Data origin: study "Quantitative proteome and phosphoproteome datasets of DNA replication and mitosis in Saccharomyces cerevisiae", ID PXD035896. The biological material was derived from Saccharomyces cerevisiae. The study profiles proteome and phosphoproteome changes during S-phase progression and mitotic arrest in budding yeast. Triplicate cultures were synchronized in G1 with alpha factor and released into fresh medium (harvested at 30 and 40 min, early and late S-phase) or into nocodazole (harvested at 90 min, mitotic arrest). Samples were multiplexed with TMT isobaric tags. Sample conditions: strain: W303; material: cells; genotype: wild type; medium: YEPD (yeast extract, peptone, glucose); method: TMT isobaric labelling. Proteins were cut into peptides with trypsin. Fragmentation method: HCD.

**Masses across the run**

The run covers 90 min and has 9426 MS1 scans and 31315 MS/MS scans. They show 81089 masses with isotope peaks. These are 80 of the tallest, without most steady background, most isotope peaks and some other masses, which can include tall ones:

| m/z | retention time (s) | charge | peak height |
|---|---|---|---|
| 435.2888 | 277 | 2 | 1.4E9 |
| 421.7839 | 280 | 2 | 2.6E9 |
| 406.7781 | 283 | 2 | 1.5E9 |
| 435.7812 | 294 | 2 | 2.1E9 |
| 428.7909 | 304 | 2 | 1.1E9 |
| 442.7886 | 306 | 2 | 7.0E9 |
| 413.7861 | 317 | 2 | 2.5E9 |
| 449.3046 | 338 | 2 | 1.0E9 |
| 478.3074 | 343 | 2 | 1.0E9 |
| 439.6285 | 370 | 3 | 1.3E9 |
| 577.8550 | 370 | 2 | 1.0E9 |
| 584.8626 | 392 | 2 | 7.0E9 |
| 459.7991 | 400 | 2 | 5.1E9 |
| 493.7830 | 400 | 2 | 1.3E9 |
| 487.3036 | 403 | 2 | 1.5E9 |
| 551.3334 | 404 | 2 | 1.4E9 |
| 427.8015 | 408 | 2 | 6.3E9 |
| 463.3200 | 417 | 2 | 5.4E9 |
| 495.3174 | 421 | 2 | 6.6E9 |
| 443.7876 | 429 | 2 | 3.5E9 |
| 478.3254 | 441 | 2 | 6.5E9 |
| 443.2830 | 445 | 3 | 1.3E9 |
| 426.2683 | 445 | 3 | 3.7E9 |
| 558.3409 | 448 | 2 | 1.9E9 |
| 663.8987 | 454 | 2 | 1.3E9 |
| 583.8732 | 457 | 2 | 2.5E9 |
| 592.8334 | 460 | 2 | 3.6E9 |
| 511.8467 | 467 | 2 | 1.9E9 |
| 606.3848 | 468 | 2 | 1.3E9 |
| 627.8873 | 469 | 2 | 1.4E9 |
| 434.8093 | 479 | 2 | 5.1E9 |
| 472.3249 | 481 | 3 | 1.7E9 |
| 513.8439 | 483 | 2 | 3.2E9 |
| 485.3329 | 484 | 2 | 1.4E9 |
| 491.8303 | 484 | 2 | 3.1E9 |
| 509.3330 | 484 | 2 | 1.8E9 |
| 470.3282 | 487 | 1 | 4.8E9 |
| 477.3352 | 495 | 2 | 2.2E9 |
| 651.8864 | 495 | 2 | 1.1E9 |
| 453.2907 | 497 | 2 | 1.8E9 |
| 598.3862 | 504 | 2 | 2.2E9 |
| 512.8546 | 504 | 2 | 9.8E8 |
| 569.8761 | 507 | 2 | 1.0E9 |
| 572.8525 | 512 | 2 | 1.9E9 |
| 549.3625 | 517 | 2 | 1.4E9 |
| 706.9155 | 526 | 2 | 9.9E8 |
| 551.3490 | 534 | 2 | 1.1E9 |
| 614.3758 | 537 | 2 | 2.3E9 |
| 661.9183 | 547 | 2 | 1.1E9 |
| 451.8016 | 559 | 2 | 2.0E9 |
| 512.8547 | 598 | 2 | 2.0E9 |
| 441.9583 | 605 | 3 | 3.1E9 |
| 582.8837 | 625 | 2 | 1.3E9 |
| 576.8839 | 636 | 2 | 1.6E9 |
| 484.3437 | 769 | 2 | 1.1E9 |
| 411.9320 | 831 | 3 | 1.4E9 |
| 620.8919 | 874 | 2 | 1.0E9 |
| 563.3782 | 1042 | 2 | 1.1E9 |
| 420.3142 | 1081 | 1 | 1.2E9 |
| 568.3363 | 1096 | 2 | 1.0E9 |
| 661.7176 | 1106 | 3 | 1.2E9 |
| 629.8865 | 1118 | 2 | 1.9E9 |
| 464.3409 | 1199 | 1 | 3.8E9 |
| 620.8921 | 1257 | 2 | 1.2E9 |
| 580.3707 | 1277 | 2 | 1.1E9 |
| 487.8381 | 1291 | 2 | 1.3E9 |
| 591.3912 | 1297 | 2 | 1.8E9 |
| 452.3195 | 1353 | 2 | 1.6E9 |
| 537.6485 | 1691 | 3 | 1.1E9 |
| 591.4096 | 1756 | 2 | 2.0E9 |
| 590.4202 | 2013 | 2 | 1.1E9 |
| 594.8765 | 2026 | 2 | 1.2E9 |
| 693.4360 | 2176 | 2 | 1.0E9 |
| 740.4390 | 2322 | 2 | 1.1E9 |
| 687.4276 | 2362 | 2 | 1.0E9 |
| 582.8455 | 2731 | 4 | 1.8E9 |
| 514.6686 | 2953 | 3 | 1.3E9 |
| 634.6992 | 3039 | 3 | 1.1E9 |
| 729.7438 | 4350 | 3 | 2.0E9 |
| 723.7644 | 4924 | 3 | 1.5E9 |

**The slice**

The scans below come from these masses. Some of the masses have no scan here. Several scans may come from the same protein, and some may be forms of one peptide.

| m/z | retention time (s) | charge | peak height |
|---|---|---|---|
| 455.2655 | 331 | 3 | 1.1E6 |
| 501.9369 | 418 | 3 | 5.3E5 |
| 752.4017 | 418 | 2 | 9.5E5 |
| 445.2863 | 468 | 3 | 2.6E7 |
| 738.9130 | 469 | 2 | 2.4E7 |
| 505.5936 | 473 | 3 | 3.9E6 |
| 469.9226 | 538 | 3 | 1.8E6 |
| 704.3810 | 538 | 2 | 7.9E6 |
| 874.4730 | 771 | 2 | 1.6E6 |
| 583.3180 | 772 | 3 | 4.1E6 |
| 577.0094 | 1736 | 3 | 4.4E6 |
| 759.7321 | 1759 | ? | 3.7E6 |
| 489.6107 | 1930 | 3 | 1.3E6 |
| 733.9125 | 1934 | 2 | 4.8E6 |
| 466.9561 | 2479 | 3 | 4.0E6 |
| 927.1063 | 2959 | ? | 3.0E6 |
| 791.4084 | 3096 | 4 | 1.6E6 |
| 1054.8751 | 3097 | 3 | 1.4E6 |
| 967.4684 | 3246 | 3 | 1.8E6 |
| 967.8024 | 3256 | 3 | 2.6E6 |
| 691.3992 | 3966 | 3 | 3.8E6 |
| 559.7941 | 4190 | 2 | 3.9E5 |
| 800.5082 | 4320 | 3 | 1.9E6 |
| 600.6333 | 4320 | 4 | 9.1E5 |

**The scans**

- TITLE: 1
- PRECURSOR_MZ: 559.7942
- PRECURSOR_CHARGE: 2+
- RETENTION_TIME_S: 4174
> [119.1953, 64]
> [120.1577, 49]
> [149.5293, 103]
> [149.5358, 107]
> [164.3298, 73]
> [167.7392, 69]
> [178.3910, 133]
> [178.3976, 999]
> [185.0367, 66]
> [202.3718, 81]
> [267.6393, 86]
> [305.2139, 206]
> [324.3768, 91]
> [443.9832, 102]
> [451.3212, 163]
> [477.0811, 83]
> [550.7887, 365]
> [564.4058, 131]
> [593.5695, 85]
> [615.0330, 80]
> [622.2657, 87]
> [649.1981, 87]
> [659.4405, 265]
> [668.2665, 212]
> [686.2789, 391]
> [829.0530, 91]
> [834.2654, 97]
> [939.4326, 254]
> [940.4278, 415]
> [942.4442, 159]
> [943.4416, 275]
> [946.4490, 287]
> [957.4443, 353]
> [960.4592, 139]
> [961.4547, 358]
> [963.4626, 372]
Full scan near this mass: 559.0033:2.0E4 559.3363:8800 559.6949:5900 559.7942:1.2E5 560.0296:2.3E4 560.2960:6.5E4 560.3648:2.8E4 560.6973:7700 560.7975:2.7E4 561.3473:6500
Labelled peaks: none
ID: no reliable match

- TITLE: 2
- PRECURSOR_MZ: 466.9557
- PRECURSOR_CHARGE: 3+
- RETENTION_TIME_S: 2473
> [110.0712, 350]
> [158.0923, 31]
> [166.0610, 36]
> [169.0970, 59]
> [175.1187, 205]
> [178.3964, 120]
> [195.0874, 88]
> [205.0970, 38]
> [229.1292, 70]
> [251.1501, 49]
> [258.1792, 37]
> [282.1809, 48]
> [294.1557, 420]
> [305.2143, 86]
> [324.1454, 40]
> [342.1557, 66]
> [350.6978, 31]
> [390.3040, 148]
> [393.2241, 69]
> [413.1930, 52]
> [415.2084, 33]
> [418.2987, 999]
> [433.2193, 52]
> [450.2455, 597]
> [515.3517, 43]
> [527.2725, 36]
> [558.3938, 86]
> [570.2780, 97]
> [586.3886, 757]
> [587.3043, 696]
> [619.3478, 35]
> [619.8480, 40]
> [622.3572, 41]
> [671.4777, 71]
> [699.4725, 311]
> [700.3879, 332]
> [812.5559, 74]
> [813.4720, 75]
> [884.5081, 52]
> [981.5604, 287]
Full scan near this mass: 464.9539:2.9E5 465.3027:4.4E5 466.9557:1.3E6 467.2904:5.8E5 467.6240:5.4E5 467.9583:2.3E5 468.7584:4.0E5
Labelled peaks: 418.2987 -> b1 | 586.3886 -> b3 | 587.3043 -> y5 | 450.2455 -> y4 | 294.1557 -> y5^2 | 110.0712 -> Imm-H | 700.3879 -> y6 | 699.4725 -> b4 | 981.5604 -> y9 | 175.1187 -> y1 | 390.3040 -> a1 | 570.2780 -> y5-NH3 | 195.0874 -> internal-HG | 305.2143 -> intact tag | 558.3938 -> a3 | 813.4720 -> y7 | 812.5559 -> b5 | 671.4777 -> a4 | 229.1292 -> y2-NH3 | 393.2241 -> y3 | 342.1557 -> internal-HGF | 169.0970 -> internal-PA | 413.1930 -> internal-HGFA | 884.5081 -> y8 | 433.2193 -> y4-NH3 | 251.1501 -> internal-IH | 282.1809 -> internal-PAI | 515.3517 -> b2 | 205.0970 -> internal-GF | 350.6978 -> y6^2 | 158.0923 -> y1-NH3
ID: (+304.21)-IPAIIHGFAR
P(correct): 99%
Source protein: Glutathione-specific gamma-glutamylcyclotransferase (GCG1, P32656)

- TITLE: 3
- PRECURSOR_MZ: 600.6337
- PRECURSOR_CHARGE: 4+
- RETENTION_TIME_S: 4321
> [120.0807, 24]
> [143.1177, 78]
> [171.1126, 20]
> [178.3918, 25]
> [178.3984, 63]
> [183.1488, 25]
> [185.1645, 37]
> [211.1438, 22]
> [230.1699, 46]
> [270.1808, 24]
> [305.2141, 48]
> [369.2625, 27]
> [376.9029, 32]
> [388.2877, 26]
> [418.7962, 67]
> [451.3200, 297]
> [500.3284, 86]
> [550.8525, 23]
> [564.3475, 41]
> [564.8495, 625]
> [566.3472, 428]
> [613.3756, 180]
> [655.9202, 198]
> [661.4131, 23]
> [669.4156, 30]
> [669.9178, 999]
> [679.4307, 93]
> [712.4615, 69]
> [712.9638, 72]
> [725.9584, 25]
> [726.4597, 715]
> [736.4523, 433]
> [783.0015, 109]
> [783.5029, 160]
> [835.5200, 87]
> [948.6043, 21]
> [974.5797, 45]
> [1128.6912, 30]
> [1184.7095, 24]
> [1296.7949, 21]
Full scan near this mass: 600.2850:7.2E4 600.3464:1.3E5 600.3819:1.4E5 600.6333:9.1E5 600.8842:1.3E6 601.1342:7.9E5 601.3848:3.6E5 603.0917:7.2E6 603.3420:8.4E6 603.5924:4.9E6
Labelled peaks: 669.9178 -> b6^2 | 726.4597 -> b7^2 | 564.8495 -> b4^2 | 736.4523 -> y4 | 566.3472 -> y2 | 451.3200 -> y1 | 613.3756 -> b5^2 | 783.5029 -> b8^2 isotope | 783.0015 -> b8^2 | 679.4307 -> y3 | 835.5200 -> y5 | 500.3284 -> b3^2 | 143.1177 -> internal-GL-CO | 418.7962 -> b2^2 | 305.2141 -> intact tag | 1128.6912 -> b4 | 369.2625 -> b1^2 | 183.1488 -> internal-PL-CO | 270.1808 -> internal-LVG | 211.1438 -> internal-PL | 948.6043 -> y6 | 171.1126 -> internal-GL
ID: (+304.21)-K(+304.21)VYEPLLLVGLDK(+304.21)
P(correct): 99%
Source protein: Small ribosomal subunit protein uS9A (RPS16A, P0CX51)

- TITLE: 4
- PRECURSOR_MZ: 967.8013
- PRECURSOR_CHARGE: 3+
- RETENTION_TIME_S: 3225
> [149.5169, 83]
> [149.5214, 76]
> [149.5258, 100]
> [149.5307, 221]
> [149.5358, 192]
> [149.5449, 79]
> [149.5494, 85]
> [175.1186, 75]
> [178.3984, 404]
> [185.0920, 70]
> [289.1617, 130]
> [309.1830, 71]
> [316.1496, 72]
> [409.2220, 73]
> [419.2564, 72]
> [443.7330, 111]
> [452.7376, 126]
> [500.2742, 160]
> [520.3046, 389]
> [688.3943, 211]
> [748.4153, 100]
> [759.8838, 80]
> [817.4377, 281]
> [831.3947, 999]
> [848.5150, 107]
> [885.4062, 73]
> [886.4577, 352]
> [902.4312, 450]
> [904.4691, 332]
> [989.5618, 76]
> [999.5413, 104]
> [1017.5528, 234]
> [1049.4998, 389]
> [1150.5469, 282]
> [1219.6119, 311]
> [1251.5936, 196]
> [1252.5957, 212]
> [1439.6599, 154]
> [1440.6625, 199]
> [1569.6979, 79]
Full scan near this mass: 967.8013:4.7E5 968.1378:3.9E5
Labelled peaks: 831.3947 -> y8 | 902.4312 -> y9 | 520.3046 -> b2 | 1049.4998 -> y10 | 886.4577 -> b6-H2O | 904.4691 -> b6 | 1219.6119 -> b9 | 1150.5469 -> y11 | 817.4377 -> b5 | 1017.5528 -> b7 | 1252.5957 -> y12 isotope | 688.3943 -> b4 | 1440.6625 -> y14 isotope | 1251.5936 -> y12 | 1439.6599 -> y14 | 289.1617 -> y2 | 999.5413 -> b7-H2O | 989.5618 -> a7 | 175.1186 -> y1 | 885.4062 -> y9-NH3 | 316.1496 -> internal-ISD | 419.2564 -> b1
ID: (+304.21)-NTPAESISDLEGMTTFAPTTGGENR picked at isotope +1
P(correct): 99%
Source protein: ATF/CREB activator 2 (CST6, P40535)

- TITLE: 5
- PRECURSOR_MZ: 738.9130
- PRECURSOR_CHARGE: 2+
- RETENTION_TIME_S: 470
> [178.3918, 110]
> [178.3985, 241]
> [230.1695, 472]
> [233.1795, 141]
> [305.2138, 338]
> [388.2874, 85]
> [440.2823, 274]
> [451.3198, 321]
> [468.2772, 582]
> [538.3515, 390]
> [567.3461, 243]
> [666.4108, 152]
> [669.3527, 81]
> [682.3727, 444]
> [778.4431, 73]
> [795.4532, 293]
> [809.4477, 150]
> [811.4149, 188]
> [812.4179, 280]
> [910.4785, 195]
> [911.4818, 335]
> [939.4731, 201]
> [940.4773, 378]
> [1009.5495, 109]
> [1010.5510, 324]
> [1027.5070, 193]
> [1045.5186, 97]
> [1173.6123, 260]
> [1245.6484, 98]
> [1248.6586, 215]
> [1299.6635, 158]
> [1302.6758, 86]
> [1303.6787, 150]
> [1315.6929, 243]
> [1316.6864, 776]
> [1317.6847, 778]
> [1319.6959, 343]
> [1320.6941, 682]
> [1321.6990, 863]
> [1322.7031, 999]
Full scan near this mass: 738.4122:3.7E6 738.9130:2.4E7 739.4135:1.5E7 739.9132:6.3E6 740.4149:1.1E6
Labelled peaks: 468.2772 -> b1 | 682.3727 -> b3 | 538.3515 -> y2 | 305.2138 -> intact tag | 911.4818 -> a5 | 451.3198 -> y1 | 795.4532 -> y4 | 440.2823 -> a1 | 567.3461 -> b2 | 939.4731 -> b5 | 910.4785 -> y5 | 811.4149 -> b4 | 666.4108 -> y3 | 1009.5495 -> y6
ID: (+304.21)-YVDEQSK(+304.21)
P(correct): 99%
Source protein: Small ribosomal subunit protein uS9A (RPS16A, P0CX51)

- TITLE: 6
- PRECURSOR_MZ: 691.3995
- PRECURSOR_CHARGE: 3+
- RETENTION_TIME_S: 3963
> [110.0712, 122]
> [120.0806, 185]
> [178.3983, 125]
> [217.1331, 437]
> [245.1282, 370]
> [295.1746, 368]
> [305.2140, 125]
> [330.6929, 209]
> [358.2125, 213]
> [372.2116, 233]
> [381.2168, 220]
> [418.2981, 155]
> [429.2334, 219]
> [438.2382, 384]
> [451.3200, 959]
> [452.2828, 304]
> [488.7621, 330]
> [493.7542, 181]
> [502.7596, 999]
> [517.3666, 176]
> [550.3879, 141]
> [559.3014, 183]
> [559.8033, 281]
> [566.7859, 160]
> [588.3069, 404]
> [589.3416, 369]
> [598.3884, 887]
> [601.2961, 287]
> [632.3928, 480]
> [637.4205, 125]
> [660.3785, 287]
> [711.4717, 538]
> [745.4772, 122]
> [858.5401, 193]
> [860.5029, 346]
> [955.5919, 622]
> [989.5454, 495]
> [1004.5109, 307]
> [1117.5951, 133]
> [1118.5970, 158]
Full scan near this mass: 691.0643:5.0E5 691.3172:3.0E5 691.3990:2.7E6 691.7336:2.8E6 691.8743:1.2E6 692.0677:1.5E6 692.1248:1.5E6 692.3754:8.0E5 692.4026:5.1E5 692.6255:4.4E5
Labelled peaks: 502.7596 -> b6^2 | 451.3200 -> y1 | 598.3884 -> y2 | 955.5919 -> y5 | 711.4717 -> y3 | 217.1331 -> internal-PF-CO | 438.2382 -> b5^2 | 245.1282 -> internal-PF | 589.3416 -> b2 | 295.1746 -> b2^2 | 1004.5109 -> b6 | 452.2828 -> b1 | 660.3785 -> b3 | 372.2116 -> b4-H2O^2 | 381.2168 -> b4^2 | 429.2334 -> b5-H2O^2 | 358.2125 -> internal-LPF | 330.6929 -> b3^2 | 858.5401 -> y4 | 120.0806 -> Imm-F | 559.3014 -> b7^2 | 493.7542 -> b6-H2O^2 | 1118.5970 -> b7 isotope | 1117.5951 -> b7 | 305.2140 -> intact tag | 110.0712 -> Imm-H
ID: (+304.21)-FHATNELPFLFK(+304.21)
P(correct): 99%
Source protein: Mannose-6-phosphate isomerase (PMI40, P29952)

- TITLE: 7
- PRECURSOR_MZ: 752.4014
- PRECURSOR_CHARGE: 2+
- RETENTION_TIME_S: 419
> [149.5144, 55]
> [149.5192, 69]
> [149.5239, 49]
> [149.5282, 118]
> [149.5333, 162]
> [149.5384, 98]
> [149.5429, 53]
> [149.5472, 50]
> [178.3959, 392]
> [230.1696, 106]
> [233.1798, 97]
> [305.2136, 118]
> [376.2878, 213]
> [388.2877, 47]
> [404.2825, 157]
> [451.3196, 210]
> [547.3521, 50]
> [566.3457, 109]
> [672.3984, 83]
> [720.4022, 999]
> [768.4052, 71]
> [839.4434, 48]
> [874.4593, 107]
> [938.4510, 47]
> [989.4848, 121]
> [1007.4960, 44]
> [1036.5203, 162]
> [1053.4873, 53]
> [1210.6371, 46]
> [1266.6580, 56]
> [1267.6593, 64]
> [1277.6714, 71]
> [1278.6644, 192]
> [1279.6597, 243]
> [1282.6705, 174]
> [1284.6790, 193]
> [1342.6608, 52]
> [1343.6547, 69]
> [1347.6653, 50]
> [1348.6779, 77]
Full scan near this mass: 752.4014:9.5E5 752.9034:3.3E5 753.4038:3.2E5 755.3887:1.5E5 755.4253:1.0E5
Labelled peaks: 720.4022 -> precursor-CH4SO^2 | 376.2878 -> a1 | 451.3196 -> y1 | 1036.5203 -> y7-CH4SO | 404.2825 -> b1 | 989.4848 -> b7-CH4SO | 305.2136 -> intact tag | 566.3457 -> y2 | 874.4593 -> b6-CH4SO | 672.3984 -> b4-CH4SO | 768.4052 -> y4 | 1053.4873 -> b7 | 839.4434 -> y5 | 938.4510 -> b6
ID: (+304.21)-VM(+15.99)NASDDK(+304.21)
P(correct): 99%
Source protein: Mannose-6-phosphate isomerase (PMI40, P29952)

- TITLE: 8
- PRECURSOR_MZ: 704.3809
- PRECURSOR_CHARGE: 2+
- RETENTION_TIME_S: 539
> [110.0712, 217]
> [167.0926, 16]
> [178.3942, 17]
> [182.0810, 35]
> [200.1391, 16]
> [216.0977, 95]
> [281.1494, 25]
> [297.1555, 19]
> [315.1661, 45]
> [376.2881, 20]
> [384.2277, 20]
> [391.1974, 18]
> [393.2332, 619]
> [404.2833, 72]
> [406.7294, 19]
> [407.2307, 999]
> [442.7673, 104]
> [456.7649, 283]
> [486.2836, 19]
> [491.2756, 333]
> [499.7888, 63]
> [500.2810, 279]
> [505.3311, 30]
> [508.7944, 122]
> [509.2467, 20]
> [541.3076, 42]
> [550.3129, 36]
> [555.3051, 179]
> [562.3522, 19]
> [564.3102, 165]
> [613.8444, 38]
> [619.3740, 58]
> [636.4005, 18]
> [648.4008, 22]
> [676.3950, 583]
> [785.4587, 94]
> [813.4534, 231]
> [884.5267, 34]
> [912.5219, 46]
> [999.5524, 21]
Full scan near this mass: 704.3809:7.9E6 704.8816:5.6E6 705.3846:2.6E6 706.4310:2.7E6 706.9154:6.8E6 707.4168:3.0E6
Labelled peaks: 407.2307 -> b6^2 | 676.3950 -> b5 | 491.2756 -> b8-H2O^2 | 456.7649 -> b7^2 | 500.2810 -> b8^2 | 813.4534 -> b6 | 110.0712 -> Imm-H | 555.3051 -> b9-H2O^2 | 564.3102 -> b9^2 | 216.0977 -> internal-SQ | 785.4587 -> a6 | 404.2833 -> b1 | 619.3740 -> b4 | 912.5219 -> b7 | 315.1661 -> internal-VSQ | 613.8444 -> b10^2 | 182.0810 -> y1 | 884.5267 -> a7 | 505.3311 -> b2 | 281.1494 -> y2 | 648.4008 -> a5 | 999.5524 -> b8 | 376.2881 -> a1 | 562.3522 -> b3 | 297.1555 -> internal-VSQ-H2O | 391.1974 -> y3-H2O
ID: (+304.21)-VTGGGHVSQVY
P(correct): 99%
Source protein: Small ribosomal subunit protein uS9A (RPS16A, P0CX51)

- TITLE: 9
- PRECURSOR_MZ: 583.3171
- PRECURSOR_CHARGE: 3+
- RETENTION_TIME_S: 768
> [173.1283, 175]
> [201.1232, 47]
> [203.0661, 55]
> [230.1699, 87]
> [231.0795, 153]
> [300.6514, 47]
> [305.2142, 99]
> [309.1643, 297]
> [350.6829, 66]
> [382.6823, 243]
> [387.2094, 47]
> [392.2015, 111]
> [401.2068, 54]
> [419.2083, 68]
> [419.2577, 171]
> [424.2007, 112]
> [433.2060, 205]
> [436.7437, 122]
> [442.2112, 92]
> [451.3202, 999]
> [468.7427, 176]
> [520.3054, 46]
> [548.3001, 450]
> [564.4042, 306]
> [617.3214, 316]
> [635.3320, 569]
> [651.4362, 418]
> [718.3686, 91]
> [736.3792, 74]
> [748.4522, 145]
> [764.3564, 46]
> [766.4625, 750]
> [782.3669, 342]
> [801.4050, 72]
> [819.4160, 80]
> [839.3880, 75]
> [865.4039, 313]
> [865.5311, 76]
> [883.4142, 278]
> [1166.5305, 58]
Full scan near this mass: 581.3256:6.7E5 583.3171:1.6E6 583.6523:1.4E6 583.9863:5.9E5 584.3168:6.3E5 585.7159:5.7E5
Labelled peaks: 451.3202 -> y1 | 766.4625 -> y4 | 635.3320 -> b3 | 548.3001 -> b2 | 651.4362 -> y3 | 782.3669 -> b4 | 617.3214 -> b3-H2O | 865.4039 -> b5-H2O | 564.4042 -> y2 | 883.4142 -> b5 | 173.1283 -> internal-TV-CO | 419.2577 -> b1 | 748.4522 -> y4-H2O | 305.2142 -> intact tag | 718.3686 -> b4-CH4SO | 819.4160 -> b5-CH4SO | 865.5311 -> y5 | 1166.5305 -> b8-H2O | 203.0661 -> internal-DS | 201.1232 -> internal-TV | 764.3564 -> b4-H2O | 520.3054 -> a2
ID: (+304.21)-NESM(+15.99)TVDSLK(+304.21)
P(correct): 99%
Source protein: ATF/CREB activator 2 (CST6, P40535)

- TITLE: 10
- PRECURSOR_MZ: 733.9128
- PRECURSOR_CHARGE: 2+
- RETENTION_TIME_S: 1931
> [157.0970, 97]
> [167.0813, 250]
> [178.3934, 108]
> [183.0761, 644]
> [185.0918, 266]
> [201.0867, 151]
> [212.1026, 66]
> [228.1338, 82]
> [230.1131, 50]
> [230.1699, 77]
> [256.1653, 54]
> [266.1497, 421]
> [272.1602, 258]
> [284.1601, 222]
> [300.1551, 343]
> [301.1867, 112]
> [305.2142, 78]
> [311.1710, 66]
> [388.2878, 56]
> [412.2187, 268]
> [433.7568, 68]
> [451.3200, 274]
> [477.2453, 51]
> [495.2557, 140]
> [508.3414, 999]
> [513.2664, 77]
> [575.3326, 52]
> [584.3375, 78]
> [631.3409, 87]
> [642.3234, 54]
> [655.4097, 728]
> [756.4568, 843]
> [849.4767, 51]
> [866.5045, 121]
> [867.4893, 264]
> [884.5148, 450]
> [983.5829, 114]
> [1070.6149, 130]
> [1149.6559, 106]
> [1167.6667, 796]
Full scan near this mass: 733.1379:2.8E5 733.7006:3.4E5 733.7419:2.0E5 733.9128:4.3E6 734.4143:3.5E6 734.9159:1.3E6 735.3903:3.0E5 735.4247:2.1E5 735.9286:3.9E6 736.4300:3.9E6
Labelled peaks: 508.3414 -> y2 | 756.4568 -> y4 | 1167.6667 -> y8 | 655.4097 -> y3 | 183.0761 -> b2-H2O | 884.5148 -> y5 | 266.1497 -> internal-VPS-H2O | 300.1551 -> b3 | 451.3200 -> y1 | 412.2187 -> internal-PSVQ | 185.0918 -> internal-PS | 867.4893 -> y5-NH3 | 272.1602 -> a3 | 167.0813 -> internal-PS-H2O | 284.1601 -> internal-VPS | 201.0867 -> b2 | 1070.6149 -> y7 | 866.5045 -> y5-H2O | 983.5829 -> y6 | 1149.6559 -> y8-H2O | 157.0970 -> internal-PS-CO | 228.1338 -> internal-VQ | 305.2142 -> intact tag | 584.3375 -> y8^2 | 513.2664 -> internal-PSVQT | 433.7568 -> y5-H2O^2 | 212.1026 -> internal-QT-H2O | 575.3326 -> y8-H2O^2 | 230.1131 -> internal-QT
ID: (+42.01)-SAVPSVQTFGK(+304.21)
P(correct): 99%
Source protein: Small ribosomal subunit protein uS9A (RPS16A, P0CX51)

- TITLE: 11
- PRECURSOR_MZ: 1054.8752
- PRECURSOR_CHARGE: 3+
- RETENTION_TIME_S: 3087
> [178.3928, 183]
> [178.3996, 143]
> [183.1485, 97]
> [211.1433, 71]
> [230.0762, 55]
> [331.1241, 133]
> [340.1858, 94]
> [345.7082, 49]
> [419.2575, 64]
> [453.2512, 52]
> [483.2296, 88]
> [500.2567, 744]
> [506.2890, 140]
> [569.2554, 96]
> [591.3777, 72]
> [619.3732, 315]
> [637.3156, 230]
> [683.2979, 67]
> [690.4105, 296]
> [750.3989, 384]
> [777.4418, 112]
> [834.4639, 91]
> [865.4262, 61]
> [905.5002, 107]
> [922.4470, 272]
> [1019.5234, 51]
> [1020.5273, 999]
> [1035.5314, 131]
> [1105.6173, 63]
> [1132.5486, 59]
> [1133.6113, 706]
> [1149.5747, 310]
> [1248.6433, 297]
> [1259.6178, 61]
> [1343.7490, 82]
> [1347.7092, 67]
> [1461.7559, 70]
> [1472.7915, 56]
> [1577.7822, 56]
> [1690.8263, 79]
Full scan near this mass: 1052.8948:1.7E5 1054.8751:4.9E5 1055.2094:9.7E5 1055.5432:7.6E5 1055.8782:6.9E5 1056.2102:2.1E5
Labelled peaks: 1020.5273 -> b8 | 500.2567 -> y4 | 1133.6113 -> b9 | 750.3989 -> y6 | 619.3732 -> b3 | 1149.5747 -> y10 | 1248.6433 -> y11 | 690.4105 -> b4 | 922.4470 -> y8 | 637.3156 -> y5 | 506.2890 -> b2 | 331.1241 -> internal-SGAD | 1035.5314 -> y9 | 777.4418 -> b5 | 905.5002 -> b7 | 183.1485 -> internal-LP-CO | 569.2554 -> internal-PIEND | 340.1858 -> internal-PIE | 834.4639 -> b6 | 483.2296 -> y4-NH3 | 1343.7490 -> b11 | 1690.8263 -> y15 | 591.3777 -> a3 | 211.1433 -> internal-LP | 1461.7559 -> y13 | 1347.7092 -> y12 | 683.2979 -> internal-PIENDN | 419.2575 -> b1 | 1105.6173 -> a9 | 865.4262 -> y7 | 1132.5486 -> y10-NH3 | 1472.7915 -> b12 | 230.0762 -> internal-ND
ID: (+304.21)-NSIASGADLPIENDNVVNLGDLHPNNR
P(correct): 99%
Source protein: DASH complex subunit DAM1 (DAM1, P53267)

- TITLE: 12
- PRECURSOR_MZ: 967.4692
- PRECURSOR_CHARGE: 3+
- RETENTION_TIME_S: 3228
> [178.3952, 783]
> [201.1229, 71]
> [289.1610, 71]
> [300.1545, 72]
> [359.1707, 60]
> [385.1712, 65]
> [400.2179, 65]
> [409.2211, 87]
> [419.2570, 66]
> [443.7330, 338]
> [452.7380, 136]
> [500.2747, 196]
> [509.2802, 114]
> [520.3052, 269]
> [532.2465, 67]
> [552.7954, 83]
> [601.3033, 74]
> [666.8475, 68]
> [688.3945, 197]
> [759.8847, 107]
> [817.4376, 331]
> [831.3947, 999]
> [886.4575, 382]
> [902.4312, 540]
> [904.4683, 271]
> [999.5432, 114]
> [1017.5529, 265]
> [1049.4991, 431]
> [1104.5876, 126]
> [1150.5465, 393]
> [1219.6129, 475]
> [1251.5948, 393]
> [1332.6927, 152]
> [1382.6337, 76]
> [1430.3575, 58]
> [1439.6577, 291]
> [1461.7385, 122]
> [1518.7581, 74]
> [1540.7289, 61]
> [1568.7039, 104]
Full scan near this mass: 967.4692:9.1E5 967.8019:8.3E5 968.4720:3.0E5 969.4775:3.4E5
Labelled peaks: 831.3947 -> y8 | 902.4312 -> y9 | 1219.6129 -> b9 | 1049.4991 -> y10 | 1251.5948 -> y12 | 1150.5465 -> y11 | 886.4575 -> b6-H2O | 817.4376 -> b5 | 1439.6577 -> y14 | 904.4683 -> b6 | 520.3052 -> b2 | 1017.5529 -> b7 | 688.3945 -> b4 | 1332.6927 -> b10 | 1104.5876 -> b8 | 1461.7385 -> b11 | 999.5432 -> b7-H2O | 1568.7039 -> y15 | 1382.6337 -> y13 | 1518.7581 -> b12 | 300.1545 -> internal-LEG | 289.1610 -> y2 | 201.1229 -> internal-SI | 532.2465 -> y5 | 419.2570 -> b1 | 385.1712 -> internal-PAES
ID: (+304.21)-NTPAESISDLEGMTTFAPTTGGENR
P(correct): 99%
Source protein: ATF/CREB activator 2 (CST6, P40535)

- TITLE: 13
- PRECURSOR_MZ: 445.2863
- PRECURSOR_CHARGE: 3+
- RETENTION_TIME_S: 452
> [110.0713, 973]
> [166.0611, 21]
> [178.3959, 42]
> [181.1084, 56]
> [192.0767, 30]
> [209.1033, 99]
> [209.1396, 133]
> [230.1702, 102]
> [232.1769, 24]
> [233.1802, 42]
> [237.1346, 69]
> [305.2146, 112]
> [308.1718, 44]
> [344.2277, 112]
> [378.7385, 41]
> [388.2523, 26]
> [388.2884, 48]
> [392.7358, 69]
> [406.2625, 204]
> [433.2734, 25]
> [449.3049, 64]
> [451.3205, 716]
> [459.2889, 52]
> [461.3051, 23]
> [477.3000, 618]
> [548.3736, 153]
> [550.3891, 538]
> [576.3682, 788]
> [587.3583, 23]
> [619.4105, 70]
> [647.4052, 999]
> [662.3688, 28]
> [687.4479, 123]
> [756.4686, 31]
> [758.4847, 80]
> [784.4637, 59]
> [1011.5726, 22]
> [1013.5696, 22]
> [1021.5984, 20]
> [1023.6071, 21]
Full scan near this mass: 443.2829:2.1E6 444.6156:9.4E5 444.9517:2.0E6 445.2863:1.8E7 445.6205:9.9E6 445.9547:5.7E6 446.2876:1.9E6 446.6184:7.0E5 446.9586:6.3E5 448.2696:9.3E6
Labelled peaks: 647.4052 -> b4 | 110.0713 -> Imm-H | 576.3682 -> b3 | 451.3205 -> y1 | 477.3000 -> b2 | 550.3891 -> y2 | 406.2625 -> b1 | 548.3736 -> a3 | 209.1396 -> internal-HV-CO | 687.4479 -> y3 | 344.2277 -> y3^2 | 305.2146 -> intact tag | 209.1033 -> internal-AH | 758.4847 -> y4 | 619.4105 -> a4 | 237.1346 -> internal-HV | 392.7358 -> b5^2 | 449.3049 -> a2 | 784.4637 -> b5 | 181.1084 -> internal-AH-CO | 459.2889 -> b2-H2O | 308.1718 -> internal-VAH | 756.4686 -> a5
ID: (+304.21)-TAVAHVK(+304.21)
P(correct): 99%
Source protein: Small ribosomal subunit protein uS9A (RPS16A, P0CX51)

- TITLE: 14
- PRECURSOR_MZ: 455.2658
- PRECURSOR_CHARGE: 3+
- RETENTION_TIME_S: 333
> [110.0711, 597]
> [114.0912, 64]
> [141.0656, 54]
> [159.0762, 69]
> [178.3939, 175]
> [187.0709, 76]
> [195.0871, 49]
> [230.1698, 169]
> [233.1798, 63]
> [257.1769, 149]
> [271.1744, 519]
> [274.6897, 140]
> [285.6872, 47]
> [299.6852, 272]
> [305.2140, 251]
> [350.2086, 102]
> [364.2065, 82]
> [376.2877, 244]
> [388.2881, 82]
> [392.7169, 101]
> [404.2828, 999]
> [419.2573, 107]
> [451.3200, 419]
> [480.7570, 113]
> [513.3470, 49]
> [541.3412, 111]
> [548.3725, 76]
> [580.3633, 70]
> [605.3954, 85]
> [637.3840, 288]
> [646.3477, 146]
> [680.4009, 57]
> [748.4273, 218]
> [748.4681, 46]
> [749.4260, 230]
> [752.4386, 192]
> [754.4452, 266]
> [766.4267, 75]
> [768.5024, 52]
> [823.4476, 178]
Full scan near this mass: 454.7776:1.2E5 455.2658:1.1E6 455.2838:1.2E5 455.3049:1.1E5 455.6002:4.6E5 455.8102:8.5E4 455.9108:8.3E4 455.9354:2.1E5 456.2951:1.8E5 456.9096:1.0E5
Labelled peaks: 404.2828 -> b1 | 110.0711 -> Imm-H | 271.1744 -> b2^2 | 451.3200 -> y1 | 637.3840 -> y3 | 299.6852 -> b3^2 | 305.2140 -> intact tag | 376.2877 -> a1 | 823.4476 -> y5 | 480.7570 -> y6^2 | 541.3412 -> b2 | 392.7169 -> b5^2 | 364.2065 -> b4^2 | 187.0709 -> internal-GE | 766.4267 -> y4 | 580.3633 -> y2 | 159.0762 -> internal-GE-CO | 513.3470 -> a2 | 195.0871 -> internal-HG
ID: (+304.21)-VHGEGEK(+304.21)
P(correct): 99%
Source protein: 66 kDa U4/U6.U5 small nuclear ribonucleoprotein component (SNU66, Q12420)

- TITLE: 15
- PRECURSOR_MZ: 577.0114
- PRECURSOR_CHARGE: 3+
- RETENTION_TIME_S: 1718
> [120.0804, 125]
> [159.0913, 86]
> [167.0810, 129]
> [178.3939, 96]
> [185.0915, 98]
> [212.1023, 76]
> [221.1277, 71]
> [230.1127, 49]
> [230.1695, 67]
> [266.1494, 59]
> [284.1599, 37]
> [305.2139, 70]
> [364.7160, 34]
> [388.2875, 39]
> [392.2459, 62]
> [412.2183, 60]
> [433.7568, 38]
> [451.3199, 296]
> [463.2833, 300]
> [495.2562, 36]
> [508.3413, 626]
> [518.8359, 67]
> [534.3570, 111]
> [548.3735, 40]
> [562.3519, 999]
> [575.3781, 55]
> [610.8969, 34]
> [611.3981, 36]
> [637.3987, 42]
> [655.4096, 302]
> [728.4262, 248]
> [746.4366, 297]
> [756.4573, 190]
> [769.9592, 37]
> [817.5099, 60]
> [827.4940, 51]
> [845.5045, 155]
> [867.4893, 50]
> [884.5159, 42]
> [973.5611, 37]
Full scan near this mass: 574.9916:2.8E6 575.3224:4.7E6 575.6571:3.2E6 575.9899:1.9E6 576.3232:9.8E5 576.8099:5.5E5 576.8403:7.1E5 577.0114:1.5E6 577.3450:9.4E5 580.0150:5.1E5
Relative to scan 10, this peptide measures about 262.20 Da heavier. Recurring here: scan 10's y1, y2, y3, y4 and y5. Shifted by that mass: scan 10's b2 to 463.2833, b3 to 562.3519.
Labelled peaks: 562.3519 -> b3 | 508.3413 -> y2 | 655.4096 -> y3 | 463.2833 -> b2 | 746.4366 -> b5 | 451.3199 -> y1 | 728.4262 -> b5-H2O | 756.4573 -> y4 | 845.5045 -> b6 | 167.0810 -> internal-PS-H2O | 120.0804 -> Imm-F | 534.3570 -> a3 | 185.0915 -> internal-PS | 212.1023 -> internal-QT-H2O | 305.2139 -> intact tag | 392.2459 -> b1 | 817.5099 -> a6 | 412.2183 -> internal-PSVQ | 266.1494 -> internal-VPS-H2O | 827.4940 -> b6-H2O | 867.4893 -> y5-NH3 | 230.1127 -> internal-QT | 637.3987 -> y3-H2O | 884.5159 -> y5 | 433.7568 -> y5-H2O^2 | 973.5611 -> b7 | 284.1599 -> internal-VPS
ID: (+304.21)-SAVPSVQTFGK(+304.21)
P(correct): 99%
Source protein: Small ribosomal subunit protein uS9A (RPS16A, P0CX51)

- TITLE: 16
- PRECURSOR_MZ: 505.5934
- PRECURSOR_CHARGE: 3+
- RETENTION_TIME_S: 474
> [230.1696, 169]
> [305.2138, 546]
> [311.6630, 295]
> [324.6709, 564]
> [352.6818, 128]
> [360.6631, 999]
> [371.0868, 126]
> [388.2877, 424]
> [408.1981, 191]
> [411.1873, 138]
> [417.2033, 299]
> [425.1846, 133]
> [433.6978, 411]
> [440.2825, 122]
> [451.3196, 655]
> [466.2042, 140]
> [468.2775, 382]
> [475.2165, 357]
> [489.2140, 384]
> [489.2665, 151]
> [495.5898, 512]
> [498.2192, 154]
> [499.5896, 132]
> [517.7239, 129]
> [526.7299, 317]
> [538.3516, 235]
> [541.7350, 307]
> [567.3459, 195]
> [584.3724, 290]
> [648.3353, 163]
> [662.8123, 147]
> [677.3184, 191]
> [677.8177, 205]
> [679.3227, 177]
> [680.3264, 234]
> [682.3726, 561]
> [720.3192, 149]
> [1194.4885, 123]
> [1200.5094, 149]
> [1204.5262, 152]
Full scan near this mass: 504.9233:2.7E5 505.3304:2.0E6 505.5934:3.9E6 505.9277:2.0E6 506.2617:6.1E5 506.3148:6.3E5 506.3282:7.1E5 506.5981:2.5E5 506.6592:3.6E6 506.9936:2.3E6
Labelled peaks: none
ID: unassigned

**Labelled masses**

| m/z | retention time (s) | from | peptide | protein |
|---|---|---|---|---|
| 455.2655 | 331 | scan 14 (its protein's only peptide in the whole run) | (+304.21)-VHGEGEK(+304.21) | SNU66 (rests on one peptide) |
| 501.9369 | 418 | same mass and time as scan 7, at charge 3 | (+304.21)-VM(+15.99)NASDDK(+304.21) | PMI40 |
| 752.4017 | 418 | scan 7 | (+304.21)-VM(+15.99)NASDDK(+304.21) | PMI40 |
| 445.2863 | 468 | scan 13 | (+304.21)-TAVAHVK(+304.21) | RPS16A |
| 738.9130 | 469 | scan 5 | (+304.21)-YVDEQSK(+304.21) | RPS16A |
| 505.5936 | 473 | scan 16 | not assigned | - |
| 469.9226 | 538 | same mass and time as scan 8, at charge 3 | (+304.21)-VTGGGHVSQVY | RPS16A |
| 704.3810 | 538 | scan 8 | (+304.21)-VTGGGHVSQVY | RPS16A |
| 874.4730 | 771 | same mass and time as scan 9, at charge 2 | (+304.21)-NESM(+15.99)TVDSLK(+304.21) | CST6 |
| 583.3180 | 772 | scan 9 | (+304.21)-NESM(+15.99)TVDSLK(+304.21) | CST6 |
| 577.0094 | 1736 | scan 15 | (+304.21)-SAVPSVQTFGK(+304.21) | RPS16A |
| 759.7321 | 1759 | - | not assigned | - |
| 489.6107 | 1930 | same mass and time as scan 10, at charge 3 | (+42.01)-SAVPSVQTFGK(+304.21) | RPS16A |
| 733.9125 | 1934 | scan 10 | (+42.01)-SAVPSVQTFGK(+304.21) | RPS16A |
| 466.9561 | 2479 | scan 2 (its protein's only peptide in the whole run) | (+304.21)-IPAIIHGFAR | GCG1 (rests on one peptide) |
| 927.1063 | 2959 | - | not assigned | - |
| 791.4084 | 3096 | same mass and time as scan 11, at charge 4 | (+304.21)-NSIASGADLPIENDNVVNLGDLHPNNR | DAM1 |
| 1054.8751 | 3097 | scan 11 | (+304.21)-NSIASGADLPIENDNVVNLGDLHPNNR | DAM1 |
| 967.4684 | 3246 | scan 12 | (+304.21)-NTPAESISDLEGMTTFAPTTGGENR | CST6 |
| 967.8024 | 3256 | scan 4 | (+304.21)-NTPAESISDLEGMTTFAPTTGGENR picked at isotope +1 | CST6 |
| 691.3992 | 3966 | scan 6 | (+304.21)-FHATNELPFLFK(+304.21) | PMI40 |
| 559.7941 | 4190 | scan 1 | not assigned | - |
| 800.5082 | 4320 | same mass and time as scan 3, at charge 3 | (+304.21)-K(+304.21)VYEPLLLVGLDK(+304.21) | RPS16A |
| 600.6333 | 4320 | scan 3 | (+304.21)-K(+304.21)VYEPLLLVGLDK(+304.21) | RPS16A |

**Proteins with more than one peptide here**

- Scans 3, 5, 8, 10, 13 and 15: 5 peptides of Small ribosomal subunit protein uS9A (RPS16A, P0CX51). These scans cover residues 2-12, 17-23, 47-59, 69-79 and 96-102 of its 143 residues.
- Scans 4, 9 and 12: 2 peptides of ATF/CREB activator 2 (CST6, P40535). These scans cover residues 362-386 and 512-521 of its 587 residues.
- Scans 6 and 7: 2 peptides of Mannose-6-phosphate isomerase (PMI40, P29952). These scans cover residues 87-98 and 207-214 of its 429 residues.